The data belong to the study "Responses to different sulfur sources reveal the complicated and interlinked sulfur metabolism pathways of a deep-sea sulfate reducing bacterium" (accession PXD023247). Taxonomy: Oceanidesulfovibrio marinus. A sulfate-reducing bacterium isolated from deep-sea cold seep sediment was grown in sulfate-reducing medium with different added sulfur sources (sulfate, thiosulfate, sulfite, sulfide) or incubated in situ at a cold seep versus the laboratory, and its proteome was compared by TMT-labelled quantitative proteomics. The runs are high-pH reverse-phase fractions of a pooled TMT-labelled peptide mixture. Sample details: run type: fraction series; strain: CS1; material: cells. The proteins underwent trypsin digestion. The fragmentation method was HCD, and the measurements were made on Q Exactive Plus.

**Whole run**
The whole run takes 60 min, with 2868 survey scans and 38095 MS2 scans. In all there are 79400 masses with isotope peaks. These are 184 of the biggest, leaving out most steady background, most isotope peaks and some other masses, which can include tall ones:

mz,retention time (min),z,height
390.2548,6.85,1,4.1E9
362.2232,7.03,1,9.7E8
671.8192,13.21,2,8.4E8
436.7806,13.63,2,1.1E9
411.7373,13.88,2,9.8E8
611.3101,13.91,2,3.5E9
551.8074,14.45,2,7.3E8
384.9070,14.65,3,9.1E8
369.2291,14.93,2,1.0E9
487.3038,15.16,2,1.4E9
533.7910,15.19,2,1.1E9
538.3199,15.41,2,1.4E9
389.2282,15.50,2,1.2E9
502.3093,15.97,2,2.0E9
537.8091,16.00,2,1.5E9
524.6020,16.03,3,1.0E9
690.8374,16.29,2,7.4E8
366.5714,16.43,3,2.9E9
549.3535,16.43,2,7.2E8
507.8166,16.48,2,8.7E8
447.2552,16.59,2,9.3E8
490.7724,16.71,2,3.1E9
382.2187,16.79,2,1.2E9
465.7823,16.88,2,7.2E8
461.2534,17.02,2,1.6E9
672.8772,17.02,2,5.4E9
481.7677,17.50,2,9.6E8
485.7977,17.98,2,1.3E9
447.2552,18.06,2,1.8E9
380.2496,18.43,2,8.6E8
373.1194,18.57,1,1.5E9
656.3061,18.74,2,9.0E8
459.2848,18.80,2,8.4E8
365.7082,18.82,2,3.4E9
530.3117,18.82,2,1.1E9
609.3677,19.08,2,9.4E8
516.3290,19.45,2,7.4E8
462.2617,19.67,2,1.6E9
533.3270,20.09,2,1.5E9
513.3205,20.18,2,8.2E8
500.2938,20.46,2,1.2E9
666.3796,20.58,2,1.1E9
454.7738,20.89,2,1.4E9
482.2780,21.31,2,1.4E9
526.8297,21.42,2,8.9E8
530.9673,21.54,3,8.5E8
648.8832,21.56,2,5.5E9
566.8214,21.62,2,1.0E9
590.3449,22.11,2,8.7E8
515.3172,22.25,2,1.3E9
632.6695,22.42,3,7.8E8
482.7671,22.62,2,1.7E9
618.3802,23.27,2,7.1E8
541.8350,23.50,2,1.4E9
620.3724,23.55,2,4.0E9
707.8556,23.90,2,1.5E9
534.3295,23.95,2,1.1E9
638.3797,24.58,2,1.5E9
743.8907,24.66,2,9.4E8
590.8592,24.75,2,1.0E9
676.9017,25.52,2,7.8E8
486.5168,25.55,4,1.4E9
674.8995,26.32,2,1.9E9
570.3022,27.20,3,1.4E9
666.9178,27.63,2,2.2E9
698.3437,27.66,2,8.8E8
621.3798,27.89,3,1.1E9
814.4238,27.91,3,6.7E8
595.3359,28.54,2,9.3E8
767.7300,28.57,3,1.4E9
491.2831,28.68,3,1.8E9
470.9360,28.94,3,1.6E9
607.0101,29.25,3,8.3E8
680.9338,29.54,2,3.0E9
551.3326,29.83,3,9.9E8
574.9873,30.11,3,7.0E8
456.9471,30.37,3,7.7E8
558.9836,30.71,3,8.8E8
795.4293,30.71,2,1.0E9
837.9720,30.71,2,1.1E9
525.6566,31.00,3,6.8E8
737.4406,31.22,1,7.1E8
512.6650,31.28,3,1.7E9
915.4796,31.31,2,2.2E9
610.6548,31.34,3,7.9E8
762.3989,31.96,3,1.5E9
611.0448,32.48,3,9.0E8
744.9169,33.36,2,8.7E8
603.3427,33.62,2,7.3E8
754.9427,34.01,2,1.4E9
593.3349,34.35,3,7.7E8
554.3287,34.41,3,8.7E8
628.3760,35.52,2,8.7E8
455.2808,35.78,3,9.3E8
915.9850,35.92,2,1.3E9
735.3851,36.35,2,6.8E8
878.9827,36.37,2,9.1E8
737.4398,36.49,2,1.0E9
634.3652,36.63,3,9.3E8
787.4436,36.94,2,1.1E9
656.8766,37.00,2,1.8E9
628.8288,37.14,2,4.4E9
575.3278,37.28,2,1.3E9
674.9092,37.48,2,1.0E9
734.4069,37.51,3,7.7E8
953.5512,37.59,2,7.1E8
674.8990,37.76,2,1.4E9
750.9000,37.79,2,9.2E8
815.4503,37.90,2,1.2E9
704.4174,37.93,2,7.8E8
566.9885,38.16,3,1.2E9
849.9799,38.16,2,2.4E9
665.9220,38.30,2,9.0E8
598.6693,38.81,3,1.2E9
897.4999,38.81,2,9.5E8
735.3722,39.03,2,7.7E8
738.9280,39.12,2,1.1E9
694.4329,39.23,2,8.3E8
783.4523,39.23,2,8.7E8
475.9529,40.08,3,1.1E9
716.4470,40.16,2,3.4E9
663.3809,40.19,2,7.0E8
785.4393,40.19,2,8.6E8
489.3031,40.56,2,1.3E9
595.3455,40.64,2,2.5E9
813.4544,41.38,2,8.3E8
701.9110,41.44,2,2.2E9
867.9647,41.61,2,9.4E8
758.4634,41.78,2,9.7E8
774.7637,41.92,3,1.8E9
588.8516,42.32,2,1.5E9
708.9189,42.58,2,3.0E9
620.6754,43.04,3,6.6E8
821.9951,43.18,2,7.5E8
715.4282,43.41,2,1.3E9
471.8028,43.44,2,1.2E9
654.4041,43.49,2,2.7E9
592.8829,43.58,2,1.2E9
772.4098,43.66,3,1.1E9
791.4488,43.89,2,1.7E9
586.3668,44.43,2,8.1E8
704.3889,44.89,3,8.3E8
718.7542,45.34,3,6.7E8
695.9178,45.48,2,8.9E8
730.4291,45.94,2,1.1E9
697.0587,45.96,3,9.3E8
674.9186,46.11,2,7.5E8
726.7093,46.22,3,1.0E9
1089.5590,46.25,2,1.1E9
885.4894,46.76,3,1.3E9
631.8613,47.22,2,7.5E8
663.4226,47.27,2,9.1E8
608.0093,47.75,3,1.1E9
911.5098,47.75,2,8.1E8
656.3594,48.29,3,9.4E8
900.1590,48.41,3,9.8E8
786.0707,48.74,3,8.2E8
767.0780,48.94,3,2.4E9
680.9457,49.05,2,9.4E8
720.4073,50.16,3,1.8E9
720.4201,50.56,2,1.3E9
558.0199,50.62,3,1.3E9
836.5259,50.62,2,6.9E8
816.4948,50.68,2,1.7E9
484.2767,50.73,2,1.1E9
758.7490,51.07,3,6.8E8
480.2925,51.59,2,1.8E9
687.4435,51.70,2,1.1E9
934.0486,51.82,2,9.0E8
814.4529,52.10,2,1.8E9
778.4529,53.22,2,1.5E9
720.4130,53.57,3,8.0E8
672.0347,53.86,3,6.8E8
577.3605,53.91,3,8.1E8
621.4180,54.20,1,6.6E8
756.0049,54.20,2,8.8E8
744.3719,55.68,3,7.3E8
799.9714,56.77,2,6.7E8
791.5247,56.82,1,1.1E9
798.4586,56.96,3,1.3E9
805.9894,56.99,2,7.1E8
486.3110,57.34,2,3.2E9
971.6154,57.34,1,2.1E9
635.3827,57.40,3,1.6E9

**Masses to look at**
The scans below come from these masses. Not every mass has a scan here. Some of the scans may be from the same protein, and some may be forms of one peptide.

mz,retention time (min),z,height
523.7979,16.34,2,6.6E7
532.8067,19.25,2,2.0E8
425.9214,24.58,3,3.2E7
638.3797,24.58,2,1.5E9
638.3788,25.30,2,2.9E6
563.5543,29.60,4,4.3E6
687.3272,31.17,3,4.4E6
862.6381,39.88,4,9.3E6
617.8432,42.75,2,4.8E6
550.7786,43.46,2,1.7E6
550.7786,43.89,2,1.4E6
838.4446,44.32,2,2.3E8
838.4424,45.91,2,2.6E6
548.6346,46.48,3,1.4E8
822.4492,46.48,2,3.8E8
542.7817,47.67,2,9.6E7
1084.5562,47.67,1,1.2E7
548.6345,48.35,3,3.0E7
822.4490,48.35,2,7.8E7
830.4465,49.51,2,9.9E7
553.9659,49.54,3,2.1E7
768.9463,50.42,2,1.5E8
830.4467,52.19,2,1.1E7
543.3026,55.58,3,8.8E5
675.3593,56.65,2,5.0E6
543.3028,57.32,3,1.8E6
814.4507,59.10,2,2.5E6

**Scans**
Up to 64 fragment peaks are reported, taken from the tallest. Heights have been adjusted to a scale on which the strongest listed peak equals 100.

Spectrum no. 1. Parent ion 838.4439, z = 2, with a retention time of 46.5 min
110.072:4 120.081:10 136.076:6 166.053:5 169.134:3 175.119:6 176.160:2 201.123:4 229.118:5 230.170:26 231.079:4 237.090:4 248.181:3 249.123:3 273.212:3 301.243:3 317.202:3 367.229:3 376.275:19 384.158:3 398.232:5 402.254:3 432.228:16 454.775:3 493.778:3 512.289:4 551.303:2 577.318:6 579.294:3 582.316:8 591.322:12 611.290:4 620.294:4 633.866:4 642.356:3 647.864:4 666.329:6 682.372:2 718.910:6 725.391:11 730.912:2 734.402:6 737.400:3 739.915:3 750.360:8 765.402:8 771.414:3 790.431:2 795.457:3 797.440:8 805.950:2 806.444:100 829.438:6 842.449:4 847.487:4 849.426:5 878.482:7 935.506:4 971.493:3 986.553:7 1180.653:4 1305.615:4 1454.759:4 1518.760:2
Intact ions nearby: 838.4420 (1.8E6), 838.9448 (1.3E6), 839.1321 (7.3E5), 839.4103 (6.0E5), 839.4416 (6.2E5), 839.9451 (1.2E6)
Assigned peaks:
- 120.081: imm(F)
- 230.170: whole tag
- 317.202: b1
- 376.275: y1
- 432.228: b2
- 551.303: a3
- 577.318: y2-NH3
- 579.294: b3
- 666.329: b4
- 734.402: y4-CH4SO
- 737.400: a5
- 765.402: b5
- 806.444: precursor-CH4SO++
- 829.438: precursor-H2O++
- 847.487: y5-CH4SO
- 878.482: b6
- 935.506: b7
- 1180.653: y8-CH4SO
Interpretation: [TMT6plex]-SDFSVIGM[Oxidation]W[Dioxidation]K[TMT6plex] (prob. 0.90)

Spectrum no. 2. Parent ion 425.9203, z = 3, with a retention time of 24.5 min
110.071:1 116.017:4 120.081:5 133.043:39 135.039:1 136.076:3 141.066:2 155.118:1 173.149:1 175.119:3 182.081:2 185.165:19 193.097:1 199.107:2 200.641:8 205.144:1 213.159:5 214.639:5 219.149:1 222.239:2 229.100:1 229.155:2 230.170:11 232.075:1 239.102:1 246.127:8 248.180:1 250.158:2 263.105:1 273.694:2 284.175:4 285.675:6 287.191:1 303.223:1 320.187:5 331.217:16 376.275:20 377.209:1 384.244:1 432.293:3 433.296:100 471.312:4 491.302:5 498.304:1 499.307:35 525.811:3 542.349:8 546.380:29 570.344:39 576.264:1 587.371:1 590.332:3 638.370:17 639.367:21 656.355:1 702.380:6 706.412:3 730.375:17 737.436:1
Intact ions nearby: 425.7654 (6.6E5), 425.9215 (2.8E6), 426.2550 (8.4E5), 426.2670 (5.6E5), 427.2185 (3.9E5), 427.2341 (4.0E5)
Assigned peaks:
- 133.043: imm(C(cam))
- 230.170: whole tag
- 232.075: int. AC[Carbamidomethyl]
- 273.694: y3++
- 303.223: a1
- 331.217: b1
- 376.275: y1
- 433.296: y2
- 471.312: a3
- 499.307: b3
- 542.349: a4
- 546.380: y3
- 570.344: b4
- 702.380: a5
- 706.412: y4
- 730.375: b5
Interpretation: [TMT6plex]-TPAAC[Carbamidomethyl]LGK[TMT6plex] (prob. 0.99)

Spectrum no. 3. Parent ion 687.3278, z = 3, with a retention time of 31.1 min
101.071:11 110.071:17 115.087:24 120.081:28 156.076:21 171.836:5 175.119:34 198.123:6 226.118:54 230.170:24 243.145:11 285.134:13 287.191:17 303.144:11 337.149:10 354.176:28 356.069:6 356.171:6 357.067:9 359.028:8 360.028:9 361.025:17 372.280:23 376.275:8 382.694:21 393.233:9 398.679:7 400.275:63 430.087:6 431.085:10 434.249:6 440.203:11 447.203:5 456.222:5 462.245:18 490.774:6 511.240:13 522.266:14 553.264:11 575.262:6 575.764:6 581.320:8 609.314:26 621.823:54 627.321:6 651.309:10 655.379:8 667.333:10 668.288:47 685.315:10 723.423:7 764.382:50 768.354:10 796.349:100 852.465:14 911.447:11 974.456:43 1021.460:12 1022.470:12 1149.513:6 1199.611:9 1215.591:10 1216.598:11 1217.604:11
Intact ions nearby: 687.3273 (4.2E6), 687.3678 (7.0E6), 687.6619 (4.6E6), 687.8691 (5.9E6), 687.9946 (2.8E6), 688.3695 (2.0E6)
Assigned peaks:
- 101.071: imm(Q)
- 110.071: imm(H)
- 120.081: imm(F)
- 156.076: y1
- 230.170: whole tag
- 285.134: y2-H2O
- 303.144: y2
- 354.176: int. QPQ
- 356.171: int. AHF
- 382.694: y7++
- 393.233: b1
- 440.203: y3
- 462.245: int. PGVAH
- 511.240: y4
- 553.264: b2
- 609.314: int. PGVAHF
- 667.333: y6
- 668.288: b3
- 764.382: y7
- 768.354: a4
- 796.349: b4
- 911.447: y8
- 1021.460: b6
- 1022.470: b6 isotope
- 1149.513: b7
Interpretation: [TMT6plex]-YC[Carbamidomethyl]DQPQQFPGVAHFH (prob. 0.99)

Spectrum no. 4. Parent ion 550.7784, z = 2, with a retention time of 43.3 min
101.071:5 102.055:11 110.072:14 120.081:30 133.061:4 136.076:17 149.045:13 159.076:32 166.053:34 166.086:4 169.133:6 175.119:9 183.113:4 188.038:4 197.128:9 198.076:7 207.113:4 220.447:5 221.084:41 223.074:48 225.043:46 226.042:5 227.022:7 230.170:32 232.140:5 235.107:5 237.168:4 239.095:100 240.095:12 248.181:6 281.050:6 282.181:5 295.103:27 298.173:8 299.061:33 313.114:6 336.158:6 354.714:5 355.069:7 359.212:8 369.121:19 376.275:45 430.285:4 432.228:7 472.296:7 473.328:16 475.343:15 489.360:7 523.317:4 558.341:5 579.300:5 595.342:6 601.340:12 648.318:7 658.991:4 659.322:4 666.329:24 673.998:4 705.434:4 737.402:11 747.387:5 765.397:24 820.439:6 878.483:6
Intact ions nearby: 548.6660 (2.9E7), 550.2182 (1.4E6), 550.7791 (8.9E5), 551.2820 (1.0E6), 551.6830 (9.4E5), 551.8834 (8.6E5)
Relative to scan 1, the neutral mass is about 575.33 Da lighter. Recurring here: scan 1's b2, b3, b4, b5 and b6.
Assigned peaks:
- 102.055: y1-CH4SO
- 120.081: imm(F)
- 159.076: y2-CH4SO
- 166.053: y1
- 223.074: y2
- 230.170: whole tag
- 336.158: y3
- 432.228: b2
- 579.300: b3
- 648.318: b4-H2O
- 666.329: b4
- 737.402: a5
- 747.387: b5-H2O
- 765.397: b5
- 878.483: b6
Interpretation: [TMT6plex]-SDFSVIGM[Oxidation] (prob. 0.99)

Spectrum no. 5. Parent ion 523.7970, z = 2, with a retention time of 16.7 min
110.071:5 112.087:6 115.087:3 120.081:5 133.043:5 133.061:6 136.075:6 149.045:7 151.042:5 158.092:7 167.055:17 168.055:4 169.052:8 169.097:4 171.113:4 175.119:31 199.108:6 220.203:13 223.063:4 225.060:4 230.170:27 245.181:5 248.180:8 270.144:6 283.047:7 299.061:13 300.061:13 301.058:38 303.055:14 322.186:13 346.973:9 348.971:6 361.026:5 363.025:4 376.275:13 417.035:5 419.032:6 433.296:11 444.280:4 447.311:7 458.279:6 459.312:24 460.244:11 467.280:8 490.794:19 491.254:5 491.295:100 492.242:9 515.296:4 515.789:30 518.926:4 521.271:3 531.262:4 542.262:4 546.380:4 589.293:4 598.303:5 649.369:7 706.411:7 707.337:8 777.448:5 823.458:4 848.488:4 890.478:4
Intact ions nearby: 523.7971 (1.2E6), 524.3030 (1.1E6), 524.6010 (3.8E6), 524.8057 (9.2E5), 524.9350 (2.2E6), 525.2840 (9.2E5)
Against scan 2, the neutral mass is about 229.16 Da lighter. Recurring here: scan 2's y1, y2, y3 and y4. Moved by the same mass: that scan's b3 to 270.144.
Assigned peaks:
- 133.043: imm(C(cam))
- 171.113: a2
- 199.108: b2
- 230.170: whole tag
- 270.144: b3
- 376.275: y1
- 433.296: y2
- 546.380: y3
- 706.411: y4
- 777.448: y5
- 848.488: y6
Interpretation: TPAAC[Carbamidomethyl]LGK[TMT6plex] (prob. 0.90)

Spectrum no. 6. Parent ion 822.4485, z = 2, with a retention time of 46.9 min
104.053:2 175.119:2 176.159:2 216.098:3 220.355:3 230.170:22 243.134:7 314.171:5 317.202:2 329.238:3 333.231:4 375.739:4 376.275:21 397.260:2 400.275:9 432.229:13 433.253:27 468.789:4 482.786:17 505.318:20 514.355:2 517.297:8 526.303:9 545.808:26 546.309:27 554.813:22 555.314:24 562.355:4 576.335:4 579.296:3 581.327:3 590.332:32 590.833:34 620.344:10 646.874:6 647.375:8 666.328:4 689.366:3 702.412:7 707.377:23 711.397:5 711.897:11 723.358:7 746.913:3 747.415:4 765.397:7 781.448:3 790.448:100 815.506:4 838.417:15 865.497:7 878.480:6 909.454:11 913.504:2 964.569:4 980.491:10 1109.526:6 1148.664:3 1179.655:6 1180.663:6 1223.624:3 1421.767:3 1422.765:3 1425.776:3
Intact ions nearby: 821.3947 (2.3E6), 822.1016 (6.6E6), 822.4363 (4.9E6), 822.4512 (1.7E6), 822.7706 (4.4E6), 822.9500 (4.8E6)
Against scan 1, the neutral mass is about 31.99 Da lighter. Shared peaks include that scan's b1, b2, b3, b4, b5, b6 and y1.
Assigned peaks:
- 104.053: imm(M)
- 230.170: whole tag
- 317.202: b1
- 376.275: y1
- 432.229: b2
- 562.355: y2
- 579.296: b3
- 666.328: b4
- 702.412: y4-CH4SO
- 765.397: b5
- 790.448: precursor-CH4SO++
- 878.480: b6
- 1148.664: y8-CH4SO
Interpretation: [TMT6plex]-SDFSVIGM[Oxidation]WK[TMT6plex] (prob. 0.90)

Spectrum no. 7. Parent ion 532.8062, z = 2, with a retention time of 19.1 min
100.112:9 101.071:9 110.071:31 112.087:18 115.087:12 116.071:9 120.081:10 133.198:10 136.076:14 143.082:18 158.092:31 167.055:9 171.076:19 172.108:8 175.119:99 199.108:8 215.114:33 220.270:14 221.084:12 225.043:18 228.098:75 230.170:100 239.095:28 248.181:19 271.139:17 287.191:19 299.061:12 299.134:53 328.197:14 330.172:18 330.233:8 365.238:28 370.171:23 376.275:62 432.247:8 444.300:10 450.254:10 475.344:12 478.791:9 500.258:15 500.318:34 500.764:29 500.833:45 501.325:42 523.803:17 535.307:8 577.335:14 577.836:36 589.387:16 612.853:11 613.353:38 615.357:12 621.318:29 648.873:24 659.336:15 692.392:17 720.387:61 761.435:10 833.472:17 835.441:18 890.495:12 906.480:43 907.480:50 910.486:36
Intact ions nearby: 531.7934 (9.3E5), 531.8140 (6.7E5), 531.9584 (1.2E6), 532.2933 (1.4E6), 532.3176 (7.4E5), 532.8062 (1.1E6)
Assigned peaks:
- 112.087: imm(R-NH3)
- 136.076: imm(Y)
- 158.092: y1-NH3
- 175.119: y1
- 215.114: y2-NH3
- 230.170: whole tag
- 271.139: int. GGGV
- 287.191: b1
- 328.197: y3-NH3
- 432.247: b2-H2O
- 450.254: b2
- 523.803: precursor-H2O++
- 615.357: y7
- 621.318: b5
- 692.392: a6
- 720.387: b6
- 833.472: b7
- 890.495: b8
Interpretation: [TMT6plex]-GYGGGVIGR (prob. 0.99)

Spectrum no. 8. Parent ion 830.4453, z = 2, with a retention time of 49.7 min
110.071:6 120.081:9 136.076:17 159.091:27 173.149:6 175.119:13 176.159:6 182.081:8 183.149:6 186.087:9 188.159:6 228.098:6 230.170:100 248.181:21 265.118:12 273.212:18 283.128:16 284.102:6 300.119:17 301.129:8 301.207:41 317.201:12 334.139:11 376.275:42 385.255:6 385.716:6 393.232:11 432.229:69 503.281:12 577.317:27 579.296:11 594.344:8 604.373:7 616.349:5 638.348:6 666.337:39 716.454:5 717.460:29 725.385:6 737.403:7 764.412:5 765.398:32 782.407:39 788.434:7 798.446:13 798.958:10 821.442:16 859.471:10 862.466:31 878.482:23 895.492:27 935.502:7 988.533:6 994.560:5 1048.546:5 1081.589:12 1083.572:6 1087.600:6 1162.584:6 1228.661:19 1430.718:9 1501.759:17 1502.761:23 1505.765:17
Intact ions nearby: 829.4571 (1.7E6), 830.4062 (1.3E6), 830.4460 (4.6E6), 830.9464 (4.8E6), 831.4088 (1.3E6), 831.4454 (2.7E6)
Relative to scan 1, this peptide measures about 16.00 Da lighter. Recurring here: scan 1's b1, b2, b3, b5, b6, b7 and y1.
Assigned peaks:
- 120.081: imm(F)
- 159.091: imm(W)
- 230.170: whole tag
- 317.201: b1
- 376.275: y1
- 432.229: b2
- 577.317: y2-NH3
- 579.296: b3
- 594.344: y2
- 725.385: y3
- 737.403: a5
- 765.398: b5
- 782.407: y4
- 821.442: precursor-H2O++
- 878.482: b6
- 895.492: y5
- 935.502: b7
- 994.560: y6
- 1081.589: y7
- 1228.661: y8
Interpretation: [TMT6plex]-SDFSVIGMW[Dioxidation]K[TMT6plex] (prob. 0.90)

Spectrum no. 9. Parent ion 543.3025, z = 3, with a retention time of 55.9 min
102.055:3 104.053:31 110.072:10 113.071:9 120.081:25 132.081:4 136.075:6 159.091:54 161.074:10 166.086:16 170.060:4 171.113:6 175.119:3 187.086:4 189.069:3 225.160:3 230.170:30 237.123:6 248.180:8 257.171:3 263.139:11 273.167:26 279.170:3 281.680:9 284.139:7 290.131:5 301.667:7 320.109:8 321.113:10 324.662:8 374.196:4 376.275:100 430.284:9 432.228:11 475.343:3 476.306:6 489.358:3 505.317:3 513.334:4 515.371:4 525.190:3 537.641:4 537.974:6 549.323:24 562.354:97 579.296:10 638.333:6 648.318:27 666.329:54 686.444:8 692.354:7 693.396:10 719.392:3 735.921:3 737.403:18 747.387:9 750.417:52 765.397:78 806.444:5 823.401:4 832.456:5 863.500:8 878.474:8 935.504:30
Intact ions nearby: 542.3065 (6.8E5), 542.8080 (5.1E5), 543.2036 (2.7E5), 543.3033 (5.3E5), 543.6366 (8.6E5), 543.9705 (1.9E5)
Compared with scan 6, this peptide measures about 16.00 Da lighter. Shared peaks include that scan's b2, b3, b4, b5, b6, y1 and y2.
Assigned peaks:
- 104.053: imm(M)
- 120.081: imm(F)
- 159.091: imm(W)
- 161.074: int. GM-CO
- 171.113: int. IG
- 189.069: int. GM
- 230.170: whole tag
- 273.167: y2-NH3++
- 281.680: y2++
- 376.275: y1
- 432.228: b2
- 562.354: y2
- 579.296: b3
- 638.333: a4
- 648.318: b4-H2O
- 666.329: b4
- 693.396: y3
- 737.403: a5
- 747.387: b5-H2O
- 750.417: y4
- 765.397: b5
- 863.500: y5
- 878.474: b6
- 935.504: b7
Interpretation: [TMT6plex]-SDFSVIGMWK[TMT6plex] (prob. 0.99)

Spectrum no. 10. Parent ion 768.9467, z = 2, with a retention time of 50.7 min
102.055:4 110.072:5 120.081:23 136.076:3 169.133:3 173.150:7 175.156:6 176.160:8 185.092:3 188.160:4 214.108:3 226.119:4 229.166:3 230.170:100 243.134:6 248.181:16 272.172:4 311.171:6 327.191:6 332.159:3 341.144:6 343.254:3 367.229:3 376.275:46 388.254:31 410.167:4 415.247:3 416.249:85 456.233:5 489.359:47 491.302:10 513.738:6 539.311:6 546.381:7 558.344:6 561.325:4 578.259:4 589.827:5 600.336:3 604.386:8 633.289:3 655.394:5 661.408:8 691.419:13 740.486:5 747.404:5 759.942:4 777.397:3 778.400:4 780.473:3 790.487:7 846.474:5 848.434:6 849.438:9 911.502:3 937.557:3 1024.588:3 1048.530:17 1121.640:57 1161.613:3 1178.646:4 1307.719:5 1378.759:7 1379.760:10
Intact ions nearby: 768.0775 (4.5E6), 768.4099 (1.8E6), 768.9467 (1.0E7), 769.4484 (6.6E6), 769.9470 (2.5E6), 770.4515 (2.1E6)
Assigned peaks:
- 120.081: imm(F)
- 185.092: int. PS
- 230.170: whole tag
- 332.159: int. PSF
- 376.275: y1
- 388.254: a1
- 416.249: b1
- 489.359: y2
- 561.325: y8++
- 600.336: b3
- 604.386: y3
- 633.289: int. PSFVSD
- 691.419: y4
- 747.404: b4
- 759.942: precursor-H2O++
- 790.487: y5
- 846.474: b5
- 937.557: y6
- 1024.588: y7
- 1048.530: b7
- 1121.640: y8
- 1161.613: b8
Interpretation: [TMT6plex]-WPSFVSDIK[TMT6plex] (prob. 0.99)

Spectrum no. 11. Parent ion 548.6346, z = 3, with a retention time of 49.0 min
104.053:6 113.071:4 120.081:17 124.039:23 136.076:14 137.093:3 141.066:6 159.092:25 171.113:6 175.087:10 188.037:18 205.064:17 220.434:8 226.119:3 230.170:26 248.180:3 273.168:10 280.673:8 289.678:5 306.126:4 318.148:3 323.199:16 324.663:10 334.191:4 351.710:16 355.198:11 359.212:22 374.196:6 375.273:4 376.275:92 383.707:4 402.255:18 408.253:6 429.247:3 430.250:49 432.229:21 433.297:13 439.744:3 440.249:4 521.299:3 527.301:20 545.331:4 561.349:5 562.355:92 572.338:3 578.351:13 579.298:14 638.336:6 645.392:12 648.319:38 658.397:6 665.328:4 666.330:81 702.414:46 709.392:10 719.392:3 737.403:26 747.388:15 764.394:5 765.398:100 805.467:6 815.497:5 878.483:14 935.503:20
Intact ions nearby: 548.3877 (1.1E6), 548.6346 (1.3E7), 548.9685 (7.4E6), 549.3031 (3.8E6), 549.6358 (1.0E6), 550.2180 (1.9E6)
Same neutral mass as scan 6, at another charge, but 2 min later. The peaks in common include that scan's b2, b3, b4, b5, b6, y1 and y2.
Assigned peaks:
- 104.053: imm(M)
- 120.081: imm(F)
- 159.092: imm(W)
- 171.113: int. IG
- 205.064: int. GM[Oxidation]
- 230.170: whole tag
- 273.168: y2-NH3++
- 318.148: int. IGM[Oxidation]
- 323.199: y3-CH4SO++
- 351.710: y4-CH4SO++
- 355.198: y3++
- 376.275: y1
- 383.707: y4++
- 408.253: y5-CH4SO++
- 432.229: b2
- 440.249: y5++
- 527.301: precursor-CH4SO+++
- 545.331: y2-NH3
- 562.355: y2
- 579.298: b3
- 638.336: a4
- 645.392: y3-CH4SO
- 648.319: b4-H2O
- 666.330: b4
- 702.414: y4-CH4SO
- 709.392: y3
- 737.403: a5
- 747.388: b5-H2O
- 765.398: b5
- 815.497: y5-CH4SO
- 878.483: b6
- 935.503: b7
Interpretation: [TMT6plex]-SDFSVIGM[Oxidation]WK[TMT6plex] (prob. 0.99)

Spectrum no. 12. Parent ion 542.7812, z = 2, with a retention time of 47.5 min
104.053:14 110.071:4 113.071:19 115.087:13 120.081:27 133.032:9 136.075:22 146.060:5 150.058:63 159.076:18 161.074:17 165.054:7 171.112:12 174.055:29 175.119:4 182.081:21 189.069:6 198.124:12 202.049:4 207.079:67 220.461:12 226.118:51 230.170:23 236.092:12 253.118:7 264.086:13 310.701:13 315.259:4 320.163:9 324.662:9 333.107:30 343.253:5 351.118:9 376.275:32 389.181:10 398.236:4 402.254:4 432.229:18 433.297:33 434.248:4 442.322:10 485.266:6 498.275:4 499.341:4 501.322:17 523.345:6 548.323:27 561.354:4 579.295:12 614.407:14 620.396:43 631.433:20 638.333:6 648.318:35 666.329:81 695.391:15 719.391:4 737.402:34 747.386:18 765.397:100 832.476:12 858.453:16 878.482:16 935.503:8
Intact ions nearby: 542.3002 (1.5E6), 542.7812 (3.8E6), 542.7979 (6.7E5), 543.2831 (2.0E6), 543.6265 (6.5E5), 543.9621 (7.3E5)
Relative to scan 4, the neutral mass is about 15.99 Da lighter. Shared peaks include scan 4's b2, b3, b4, b5 and b6. Shifted by that mass: scan 4's y1 to 150.058, y2 to 207.079, y3 to 320.163.
Assigned peaks:
- 104.053: imm(M)
- 120.081: imm(F)
- 150.058: y1
- 189.069: y2-H2O
- 207.079: y2
- 230.170: whole tag
- 320.163: y3
- 432.229: b2
- 579.295: b3
- 638.333: a4
- 648.318: b4-H2O
- 666.329: b4
- 737.402: a5
- 747.386: b5-H2O
- 765.397: b5
- 878.482: b6
- 935.503: b7
Interpretation: [TMT6plex]-SDFSVIGM (prob. 0.99)

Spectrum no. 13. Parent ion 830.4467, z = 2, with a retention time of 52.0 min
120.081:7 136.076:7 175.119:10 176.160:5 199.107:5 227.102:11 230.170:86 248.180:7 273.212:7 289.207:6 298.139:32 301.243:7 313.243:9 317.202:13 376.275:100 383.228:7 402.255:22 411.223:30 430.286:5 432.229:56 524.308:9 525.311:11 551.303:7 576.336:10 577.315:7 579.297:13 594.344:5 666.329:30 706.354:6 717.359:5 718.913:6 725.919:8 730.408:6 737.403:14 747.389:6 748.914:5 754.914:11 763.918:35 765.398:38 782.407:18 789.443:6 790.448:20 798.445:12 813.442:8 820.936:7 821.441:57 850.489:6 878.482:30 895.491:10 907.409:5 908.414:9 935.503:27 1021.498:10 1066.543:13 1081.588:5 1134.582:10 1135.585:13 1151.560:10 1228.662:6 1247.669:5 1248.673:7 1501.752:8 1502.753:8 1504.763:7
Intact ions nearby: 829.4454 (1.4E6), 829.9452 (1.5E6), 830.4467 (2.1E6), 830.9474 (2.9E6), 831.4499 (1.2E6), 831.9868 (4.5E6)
The same precursor as scan 8, but 2 min later. The peaks in common include that scan's b6, b7, y1, y2, y4, y5, y7 and y8.
Assigned peaks:
- 120.081: imm(F)
- 230.170: whole tag
- 289.207: a1
- 317.202: b1
- 376.275: y1
- 432.229: b2
- 551.303: a3
- 576.336: y2-H2O
- 577.315: y2-NH3
- 579.297: b3
- 594.344: y2
- 666.329: b4
- 737.403: a5
- 747.389: b5-H2O
- 765.398: b5
- 782.407: y4
- 821.441: precursor-H2O++
- 850.489: a6
- 878.482: b6
- 895.491: y5
- 935.503: b7
- 1066.543: b8
- 1081.588: y7
- 1228.662: y8
Interpretation: [TMT6plex]-SDFSVIGMW[Dioxidation]K[TMT6plex] (prob. 0.90)

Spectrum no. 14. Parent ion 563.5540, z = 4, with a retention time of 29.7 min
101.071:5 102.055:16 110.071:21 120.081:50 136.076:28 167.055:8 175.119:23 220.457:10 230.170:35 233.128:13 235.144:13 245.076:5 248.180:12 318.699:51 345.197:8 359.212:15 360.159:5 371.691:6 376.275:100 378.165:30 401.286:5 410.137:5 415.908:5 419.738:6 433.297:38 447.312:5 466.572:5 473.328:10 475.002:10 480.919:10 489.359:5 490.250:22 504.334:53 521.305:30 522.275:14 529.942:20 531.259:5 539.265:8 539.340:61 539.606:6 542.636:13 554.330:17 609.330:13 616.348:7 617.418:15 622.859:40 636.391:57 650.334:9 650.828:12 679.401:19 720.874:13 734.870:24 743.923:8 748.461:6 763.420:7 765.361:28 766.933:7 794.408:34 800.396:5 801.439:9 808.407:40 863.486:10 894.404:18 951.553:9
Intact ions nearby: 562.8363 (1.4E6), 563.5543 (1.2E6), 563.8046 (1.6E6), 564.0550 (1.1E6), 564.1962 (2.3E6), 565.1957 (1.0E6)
Assigned peaks:
- 101.071: imm(Q)
- 102.055: imm(E)
- 110.071: imm(H)
- 120.081: imm(F)
- 136.076: imm(Y)
- 230.170: whole tag
- 245.076: int. DE
- 318.699: y3++
- 359.212: b1
- 376.275: y1
- 466.572: b9+++
- 490.250: b10+++
- 522.275: b2
- 539.340: y2
- 554.330: y7++
- 622.859: y8++
- 636.391: y3
- 650.334: b3
- 650.828: b8++
- 679.401: y9++
- 734.870: b10++
- 743.923: y10++
- 765.361: b4
- 801.439: y11++
- 808.407: b11++
- 894.404: b5
- 951.553: y6
Interpretation: [TMT6plex]-EYQDELHRPAFPYK[TMT6plex] (prob. 0.99)

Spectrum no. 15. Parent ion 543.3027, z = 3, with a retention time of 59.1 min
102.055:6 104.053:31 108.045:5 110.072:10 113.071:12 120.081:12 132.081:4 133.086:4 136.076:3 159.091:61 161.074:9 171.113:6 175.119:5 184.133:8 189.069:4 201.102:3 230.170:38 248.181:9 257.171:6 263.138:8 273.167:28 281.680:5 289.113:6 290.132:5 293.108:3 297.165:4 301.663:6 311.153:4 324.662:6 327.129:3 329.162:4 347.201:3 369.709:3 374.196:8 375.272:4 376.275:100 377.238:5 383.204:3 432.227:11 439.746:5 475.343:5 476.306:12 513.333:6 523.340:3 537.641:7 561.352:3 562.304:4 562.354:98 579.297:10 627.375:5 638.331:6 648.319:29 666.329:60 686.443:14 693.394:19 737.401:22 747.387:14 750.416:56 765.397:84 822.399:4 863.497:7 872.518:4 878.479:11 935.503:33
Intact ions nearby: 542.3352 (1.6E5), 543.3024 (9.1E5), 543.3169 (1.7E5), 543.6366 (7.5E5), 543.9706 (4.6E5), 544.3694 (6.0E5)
The same precursor as scan 9, but 3 min later. The peaks in common include scan 9's b6, b7, y1, y2, y2++, y3, y4 and y5.
Assigned peaks:
- 104.053: imm(M)
- 120.081: imm(F)
- 159.091: imm(W)
- 161.074: int. GM-CO
- 171.113: int. IG
- 189.069: int. GM
- 230.170: whole tag
- 273.167: y2-NH3++
- 281.680: y2++
- 347.201: y3++
- 376.275: y1
- 432.227: b2
- 562.354: y2
- 579.297: b3
- 638.331: a4
- 648.319: b4-H2O
- 666.329: b4
- 693.394: y3
- 737.401: a5
- 747.387: b5-H2O
- 750.416: y4
- 765.397: b5
- 863.497: y5
- 878.479: b6
- 935.503: b7
Interpretation: [TMT6plex]-SDFSVIGMWK[TMT6plex] (prob. 0.99)

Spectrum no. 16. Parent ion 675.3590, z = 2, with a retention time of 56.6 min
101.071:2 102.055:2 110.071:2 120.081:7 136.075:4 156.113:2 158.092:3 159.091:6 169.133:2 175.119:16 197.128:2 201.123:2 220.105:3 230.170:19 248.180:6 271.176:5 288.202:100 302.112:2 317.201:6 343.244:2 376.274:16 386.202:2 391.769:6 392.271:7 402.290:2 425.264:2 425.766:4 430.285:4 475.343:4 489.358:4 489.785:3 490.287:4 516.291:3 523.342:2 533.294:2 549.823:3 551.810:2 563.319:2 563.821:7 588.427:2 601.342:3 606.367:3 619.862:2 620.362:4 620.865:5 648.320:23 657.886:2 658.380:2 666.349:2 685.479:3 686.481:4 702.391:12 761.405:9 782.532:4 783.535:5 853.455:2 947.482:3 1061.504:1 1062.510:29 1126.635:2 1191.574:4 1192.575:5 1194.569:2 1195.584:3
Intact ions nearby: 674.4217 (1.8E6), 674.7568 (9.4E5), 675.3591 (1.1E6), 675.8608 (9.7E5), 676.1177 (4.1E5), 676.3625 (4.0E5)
Assigned peaks:
- 158.092: y1-NH3
- 159.091: imm(W)
- 175.119: y1
- 230.170: whole tag
- 271.176: y2-NH3
- 288.202: y2
- 302.112: int. WD
- 317.201: b1
- 386.202: y3-NH3
- 402.290: a2
- 430.285: b2
- 533.294: b3
- 648.320: b4
- 666.349: precursor-H2O++
- 702.391: y5
- 761.405: b5
- 947.482: b6
- 1062.510: b7
Interpretation: [TMT6plex]-SICDLWDLR (prob. 0.99)

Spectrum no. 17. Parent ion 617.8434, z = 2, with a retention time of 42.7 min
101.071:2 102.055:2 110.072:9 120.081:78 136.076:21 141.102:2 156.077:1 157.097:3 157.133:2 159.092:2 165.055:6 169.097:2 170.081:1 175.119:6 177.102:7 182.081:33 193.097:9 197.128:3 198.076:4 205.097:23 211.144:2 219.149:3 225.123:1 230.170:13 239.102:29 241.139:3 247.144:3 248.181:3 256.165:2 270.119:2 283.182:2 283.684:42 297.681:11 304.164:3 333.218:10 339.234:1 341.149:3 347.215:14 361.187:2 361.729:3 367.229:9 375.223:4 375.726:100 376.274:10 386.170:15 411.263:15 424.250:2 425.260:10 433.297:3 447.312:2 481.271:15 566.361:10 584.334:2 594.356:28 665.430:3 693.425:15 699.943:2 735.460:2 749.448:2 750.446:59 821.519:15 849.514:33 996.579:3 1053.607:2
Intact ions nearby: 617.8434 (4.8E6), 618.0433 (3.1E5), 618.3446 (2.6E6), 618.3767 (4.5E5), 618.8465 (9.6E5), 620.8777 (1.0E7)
Assigned peaks:
- 110.072: imm(H)
- 120.081: imm(F)
- 136.076: imm(Y)
- 157.097: int. VG
- 177.102: int. FG-CO
- 182.081: y1
- 205.097: int. FG
- 219.149: int. VF-CO
- 230.170: whole tag
- 239.102: y2
- 247.144: int. VF
- 256.165: int. VGV
- 304.164: int. GVF
- 339.234: a1
- 347.215: b5++
- 361.187: int. GVFG
- 367.229: b1
- 375.726: b6++
- 386.170: y3
- 424.250: b2
- 425.260: b7++
- 481.271: b3
- 566.361: a4
- 594.356: b4
- 665.430: a5
- 693.425: b5
- 750.446: b6
- 821.519: a7
- 849.514: b7
- 996.579: b8
- 1053.607: b9
Interpretation: [TMT6plex]-HGGIVGVFGY (prob. 0.99)

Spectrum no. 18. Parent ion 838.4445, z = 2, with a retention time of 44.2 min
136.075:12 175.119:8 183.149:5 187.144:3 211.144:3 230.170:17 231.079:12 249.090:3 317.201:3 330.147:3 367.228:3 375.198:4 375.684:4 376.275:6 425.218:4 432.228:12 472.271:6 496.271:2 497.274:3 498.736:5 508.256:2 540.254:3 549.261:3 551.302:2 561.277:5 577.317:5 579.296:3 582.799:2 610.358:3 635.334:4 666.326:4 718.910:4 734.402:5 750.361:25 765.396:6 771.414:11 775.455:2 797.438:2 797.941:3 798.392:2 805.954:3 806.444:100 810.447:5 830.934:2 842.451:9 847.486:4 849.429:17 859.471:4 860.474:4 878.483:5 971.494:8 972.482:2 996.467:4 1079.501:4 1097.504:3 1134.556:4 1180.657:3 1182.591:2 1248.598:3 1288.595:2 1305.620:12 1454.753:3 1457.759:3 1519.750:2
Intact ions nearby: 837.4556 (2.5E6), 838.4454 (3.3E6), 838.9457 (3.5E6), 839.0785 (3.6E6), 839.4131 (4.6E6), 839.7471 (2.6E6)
Assigned peaks:
- 230.170: whole tag
- 317.201: b1
- 376.275: y1
- 432.228: b2
- 551.302: a3
- 577.317: y2-NH3
- 579.296: b3
- 666.326: b4
- 734.402: y4-CH4SO
- 765.396: b5
- 798.392: y4
- 806.444: precursor-CH4SO++
- 847.486: y5-CH4SO
- 860.474: b6-H2O
- 878.483: b6
- 1180.657: y8-CH4SO
Interpretation: [TMT6plex]-SDFSVIGM[Oxidation]W[Dioxidation]K[TMT6plex] (prob. 0.40)

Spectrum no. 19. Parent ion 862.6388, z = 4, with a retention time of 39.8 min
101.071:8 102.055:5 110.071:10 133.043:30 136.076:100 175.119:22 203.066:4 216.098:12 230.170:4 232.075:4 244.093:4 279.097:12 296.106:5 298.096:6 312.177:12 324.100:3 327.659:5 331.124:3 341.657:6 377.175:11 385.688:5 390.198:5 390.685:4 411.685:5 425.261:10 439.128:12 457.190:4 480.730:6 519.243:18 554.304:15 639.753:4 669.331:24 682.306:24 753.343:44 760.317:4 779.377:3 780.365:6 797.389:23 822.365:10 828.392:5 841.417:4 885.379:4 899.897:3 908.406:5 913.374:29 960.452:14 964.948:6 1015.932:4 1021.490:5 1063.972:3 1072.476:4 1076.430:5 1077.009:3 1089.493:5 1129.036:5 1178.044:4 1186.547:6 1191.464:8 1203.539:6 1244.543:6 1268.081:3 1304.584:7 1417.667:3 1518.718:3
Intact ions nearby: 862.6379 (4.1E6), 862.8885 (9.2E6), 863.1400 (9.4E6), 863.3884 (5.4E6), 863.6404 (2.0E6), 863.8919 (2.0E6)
Assigned peaks:
- 101.071: imm(Q)
- 102.055: imm(E)
- 110.071: imm(H)
- 133.043: imm(C(cam))
- 136.076: imm(Y)
- 175.119: y1
- 203.066: int. DS
- 216.098: int. SQ
- 230.170: whole tag
- 232.075: int. AC[Carbamidomethyl]
- 244.093: int. NE
- 279.097: int. YD
- 296.106: int. C[Carbamidomethyl]Y-CO
- 298.096: int. C[Carbamidomethyl]H
- 312.177: y2
- 324.100: int. C[Carbamidomethyl]Y
- 331.124: int. DSQ
- 390.198: b1
- 390.685: y6-NH3++
- 425.261: y3
- 439.128: int. C[Carbamidomethyl]YD
- 480.730: y7++
- 519.243: b2
- 554.304: y4
- 669.331: y5
- 682.306: b3
- 753.343: b4
- 779.377: y6-H2O
- 780.365: y6-NH3
- 797.389: y6
- 828.392: y13++
- 885.379: a5
- 899.897: y14-NH3++
- 908.406: y14++
- 913.374: b5
- 960.452: y7
- 964.948: y15++
- 1015.932: b14++
- 1021.490: y16++
- 1072.476: b15++
- 1076.430: b6
- 1077.009: y17-NH3++
- 1089.493: y8
- 1129.036: y18++
- 1178.044: y19-NH3++
- 1186.547: y19++
- 1191.464: b7
- 1203.539: y9
- 1244.543: b18++
- 1268.081: y20++
- 1304.584: y10
- 1417.667: y11
- 1518.718: y12
Interpretation: [TMT6plex]-C[Carbamidomethyl]EYAC[Carbamidomethyl]YDSQLLC[Carbamidomethyl]HTLTNEYQDELHR (prob. 0.99)

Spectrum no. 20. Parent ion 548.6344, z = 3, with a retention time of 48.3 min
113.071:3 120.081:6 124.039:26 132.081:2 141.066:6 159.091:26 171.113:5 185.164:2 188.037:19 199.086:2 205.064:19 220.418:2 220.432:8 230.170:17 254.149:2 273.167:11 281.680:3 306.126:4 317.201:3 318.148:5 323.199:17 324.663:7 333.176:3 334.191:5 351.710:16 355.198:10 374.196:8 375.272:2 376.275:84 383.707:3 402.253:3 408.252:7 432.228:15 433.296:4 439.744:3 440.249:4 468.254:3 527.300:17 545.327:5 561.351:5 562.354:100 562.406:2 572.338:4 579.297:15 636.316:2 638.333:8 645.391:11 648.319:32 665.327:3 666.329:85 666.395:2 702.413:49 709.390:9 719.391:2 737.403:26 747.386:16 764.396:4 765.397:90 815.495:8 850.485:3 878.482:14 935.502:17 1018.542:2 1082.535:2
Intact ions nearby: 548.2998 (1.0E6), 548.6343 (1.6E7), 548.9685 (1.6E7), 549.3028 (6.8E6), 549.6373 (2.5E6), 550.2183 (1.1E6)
Same precursor as scan 11. Recurring here: scan 11's b6, b7, y1, y2, y3, y3++, y4++ and y5++.
Assigned peaks:
- 120.081: imm(F)
- 159.091: imm(W)
- 171.113: int. IG
- 205.064: int. GM[Oxidation]
- 230.170: whole tag
- 273.167: y2-NH3++
- 281.680: y2++
- 317.201: b1
- 318.148: int. IGM[Oxidation]
- 323.199: y3-CH4SO++
- 351.710: y4-CH4SO++
- 355.198: y3++
- 376.275: y1
- 383.707: y4++
- 408.252: y5-CH4SO++
- 432.228: b2
- 440.249: y5++
- 527.300: precursor-CH4SO+++
- 545.327: y2-NH3
- 562.354: y2
- 579.297: b3
- 638.333: a4
- 645.391: y3-CH4SO
- 648.319: b4-H2O
- 666.329: b4
- 702.413: y4-CH4SO
- 709.390: y3
- 737.403: a5
- 747.386: b5-H2O
- 765.397: b5
- 815.495: y5-CH4SO
- 850.485: a6
- 878.482: b6
- 935.502: b7
- 1018.542: b8-CH4SO
- 1082.535: b8
Interpretation: [TMT6plex]-SDFSVIGM[Oxidation]WK[TMT6plex] (prob. 0.99)

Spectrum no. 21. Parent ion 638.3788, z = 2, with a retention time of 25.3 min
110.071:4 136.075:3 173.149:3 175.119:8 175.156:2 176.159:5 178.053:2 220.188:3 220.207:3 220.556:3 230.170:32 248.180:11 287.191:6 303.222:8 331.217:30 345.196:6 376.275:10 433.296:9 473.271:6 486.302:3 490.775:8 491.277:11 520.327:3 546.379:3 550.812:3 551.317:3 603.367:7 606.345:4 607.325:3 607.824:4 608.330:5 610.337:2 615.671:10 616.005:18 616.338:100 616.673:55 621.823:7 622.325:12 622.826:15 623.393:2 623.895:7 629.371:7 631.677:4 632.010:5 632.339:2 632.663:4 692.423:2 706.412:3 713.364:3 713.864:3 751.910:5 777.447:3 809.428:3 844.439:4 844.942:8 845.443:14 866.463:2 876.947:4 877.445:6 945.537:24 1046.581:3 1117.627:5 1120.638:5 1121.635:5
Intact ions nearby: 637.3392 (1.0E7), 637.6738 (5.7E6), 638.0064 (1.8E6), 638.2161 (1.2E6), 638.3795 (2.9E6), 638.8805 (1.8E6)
Same neutral mass as scan 2, in a different charge state. The peaks in common include that scan's b1, y1, y2, y3 and y4.
Assigned peaks:
- 230.170: whole tag
- 303.222: a1
- 331.217: b1
- 345.196: y4-NH3++
- 376.275: y1
- 433.296: y2
- 473.271: y7++
- 546.379: y3
- 629.371: precursor-H2O++
- 706.412: y4
- 777.447: y5
- 945.537: y7
Interpretation: [TMT6plex]-TPAAC[Carbamidomethyl]LGK[TMT6plex] (prob. 0.99)

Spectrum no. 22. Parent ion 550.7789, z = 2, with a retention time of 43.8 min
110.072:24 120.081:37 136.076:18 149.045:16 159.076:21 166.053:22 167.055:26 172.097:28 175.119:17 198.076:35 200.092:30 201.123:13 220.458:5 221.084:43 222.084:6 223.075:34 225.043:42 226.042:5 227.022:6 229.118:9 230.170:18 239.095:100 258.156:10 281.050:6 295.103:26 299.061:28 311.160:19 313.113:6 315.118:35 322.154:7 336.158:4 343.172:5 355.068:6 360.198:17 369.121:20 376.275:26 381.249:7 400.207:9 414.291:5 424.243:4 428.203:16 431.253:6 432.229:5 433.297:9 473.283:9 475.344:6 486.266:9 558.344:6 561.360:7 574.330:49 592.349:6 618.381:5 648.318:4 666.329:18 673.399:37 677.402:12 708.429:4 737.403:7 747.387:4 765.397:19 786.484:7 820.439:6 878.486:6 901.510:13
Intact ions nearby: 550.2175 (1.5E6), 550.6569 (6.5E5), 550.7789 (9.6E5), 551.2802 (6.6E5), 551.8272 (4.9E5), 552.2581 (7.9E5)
The same precursor as scan 4. Shared peaks include that scan's b2, b4, b5, b6, y1, y2 and y3.
Assigned peaks:
- 120.081: imm(F)
- 159.076: y2-CH4SO
- 166.053: y1
- 223.075: y2
- 230.170: whole tag
- 336.158: y3
- 432.229: b2
- 648.318: b4-H2O
- 666.329: b4
- 737.403: a5
- 747.387: b5-H2O
- 765.397: b5
- 878.486: b6
Interpretation: [TMT6plex]-SDFSVIGM[Oxidation] (prob. 0.75)

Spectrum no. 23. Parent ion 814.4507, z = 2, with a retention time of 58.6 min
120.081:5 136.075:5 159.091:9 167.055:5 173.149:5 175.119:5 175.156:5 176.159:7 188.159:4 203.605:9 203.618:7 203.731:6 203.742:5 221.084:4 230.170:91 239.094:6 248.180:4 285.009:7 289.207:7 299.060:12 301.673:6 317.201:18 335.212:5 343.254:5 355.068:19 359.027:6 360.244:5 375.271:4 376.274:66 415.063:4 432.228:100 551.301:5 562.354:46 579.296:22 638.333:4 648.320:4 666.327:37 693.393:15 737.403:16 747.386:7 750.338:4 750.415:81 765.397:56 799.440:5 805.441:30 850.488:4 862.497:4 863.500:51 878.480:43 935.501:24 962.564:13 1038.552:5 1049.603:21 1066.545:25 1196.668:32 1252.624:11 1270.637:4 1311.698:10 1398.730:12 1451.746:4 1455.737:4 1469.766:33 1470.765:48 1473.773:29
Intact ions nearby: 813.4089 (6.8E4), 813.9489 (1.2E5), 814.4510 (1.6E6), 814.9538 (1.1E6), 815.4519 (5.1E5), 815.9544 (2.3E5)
Same neutral mass as scan 15, at another charge and at about the same time. Shared peaks include that scan's b5, b6, b7, y1, y2, y3, y4 and y5.
Assigned peaks:
- 120.081: imm(F)
- 159.091: imm(W)
- 230.170: whole tag
- 289.207: a1
- 317.201: b1
- 376.274: y1
- 432.228: b2
- 551.301: a3
- 562.354: y2
- 579.296: b3
- 638.333: a4
- 648.320: b4-H2O
- 666.327: b4
- 693.393: y3
- 737.403: a5
- 747.386: b5-H2O
- 750.415: y4
- 765.397: b5
- 805.441: precursor-H2O++
- 850.488: a6
- 863.500: y5
- 878.480: b6
- 935.501: b7
- 962.564: y6
- 1038.552: a8
- 1049.603: y7
- 1066.545: b8
- 1196.668: y8
- 1252.624: b9
- 1311.698: y9
Interpretation: [TMT6plex]-SDFSVIGMWK[TMT6plex] (prob. 0.99)

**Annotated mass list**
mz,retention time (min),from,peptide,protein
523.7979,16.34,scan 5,TPAAC[Carbamidomethyl]LGK[TMT6plex],dsrA
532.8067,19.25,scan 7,[TMT6plex]-GYGGGVIGR,dsrA
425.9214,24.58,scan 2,[TMT6plex]-TPAAC[Carbamidomethyl]LGK[TMT6plex],dsrA
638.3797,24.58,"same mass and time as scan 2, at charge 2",[TMT6plex]-TPAAC[Carbamidomethyl]LGK[TMT6plex],dsrA
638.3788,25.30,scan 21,[TMT6plex]-TPAAC[Carbamidomethyl]LGK[TMT6plex],dsrA
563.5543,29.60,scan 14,[TMT6plex]-EYQDELHRPAFPYK[TMT6plex],dsrA
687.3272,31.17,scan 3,[TMT6plex]-YC[Carbamidomethyl]DQPQQFPGVAHFH,dsrA
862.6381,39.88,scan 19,[TMT6plex]-C[Carbamidomethyl]EYAC[Carbamidomethyl]YDSQLLC[Carbamidomethyl]HTLTNEYQDELHR,dsrA
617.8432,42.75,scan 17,[TMT6plex]-HGGIVGVFGY,dsrA
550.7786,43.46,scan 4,[TMT6plex]-SDFSVIGM[Oxidation],dsrA
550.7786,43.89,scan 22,[TMT6plex]-SDFSVIGM[Oxidation] (uncertain),"dsrA, if the peptide is right"
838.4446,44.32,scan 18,[TMT6plex]-SDFSVIGM[Oxidation]W[Dioxidation]K[TMT6plex] (only a guess),"dsrA, if the peptide is right"
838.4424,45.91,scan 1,[TMT6plex]-SDFSVIGM[Oxidation]W[Dioxidation]K[TMT6plex],dsrA
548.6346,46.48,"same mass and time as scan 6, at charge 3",[TMT6plex]-SDFSVIGM[Oxidation]WK[TMT6plex],dsrA
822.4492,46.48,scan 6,[TMT6plex]-SDFSVIGM[Oxidation]WK[TMT6plex],dsrA
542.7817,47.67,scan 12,[TMT6plex]-SDFSVIGM,dsrA
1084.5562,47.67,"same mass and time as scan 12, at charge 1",[TMT6plex]-SDFSVIGM,dsrA
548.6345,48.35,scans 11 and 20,[TMT6plex]-SDFSVIGM[Oxidation]WK[TMT6plex],dsrA
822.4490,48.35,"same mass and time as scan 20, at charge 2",[TMT6plex]-SDFSVIGM[Oxidation]WK[TMT6plex],dsrA
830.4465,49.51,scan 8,[TMT6plex]-SDFSVIGMW[Dioxidation]K[TMT6plex],dsrA
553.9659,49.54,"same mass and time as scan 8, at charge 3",[TMT6plex]-SDFSVIGMW[Dioxidation]K[TMT6plex],dsrA
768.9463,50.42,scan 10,[TMT6plex]-WPSFVSDIK[TMT6plex],dsrA
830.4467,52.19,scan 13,[TMT6plex]-SDFSVIGMW[Dioxidation]K[TMT6plex],dsrA
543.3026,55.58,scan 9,[TMT6plex]-SDFSVIGMWK[TMT6plex],dsrA
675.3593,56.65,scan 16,[TMT6plex]-SICDLWDLR,dsrA
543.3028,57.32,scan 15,[TMT6plex]-SDFSVIGMWK[TMT6plex],dsrA
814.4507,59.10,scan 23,[TMT6plex]-SDFSVIGMWK[TMT6plex],dsrA

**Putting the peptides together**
- Scans 1, 2, 3, 4, 5, 6, 7, 8, 9, 10, 11, 12, 13, 14, 15, 16, 17, 19, 20, 21 and 23: 10 peptides of Dissimilatory-type sulfite reductase subunit alpha (dsrA, A0A6P1ZMT0). These scans cover residues 17-25, 67-98, 117-125, 173-180, 183-213 and 232-241 of its 437 residues. Scans 18 and 22 may belong here too.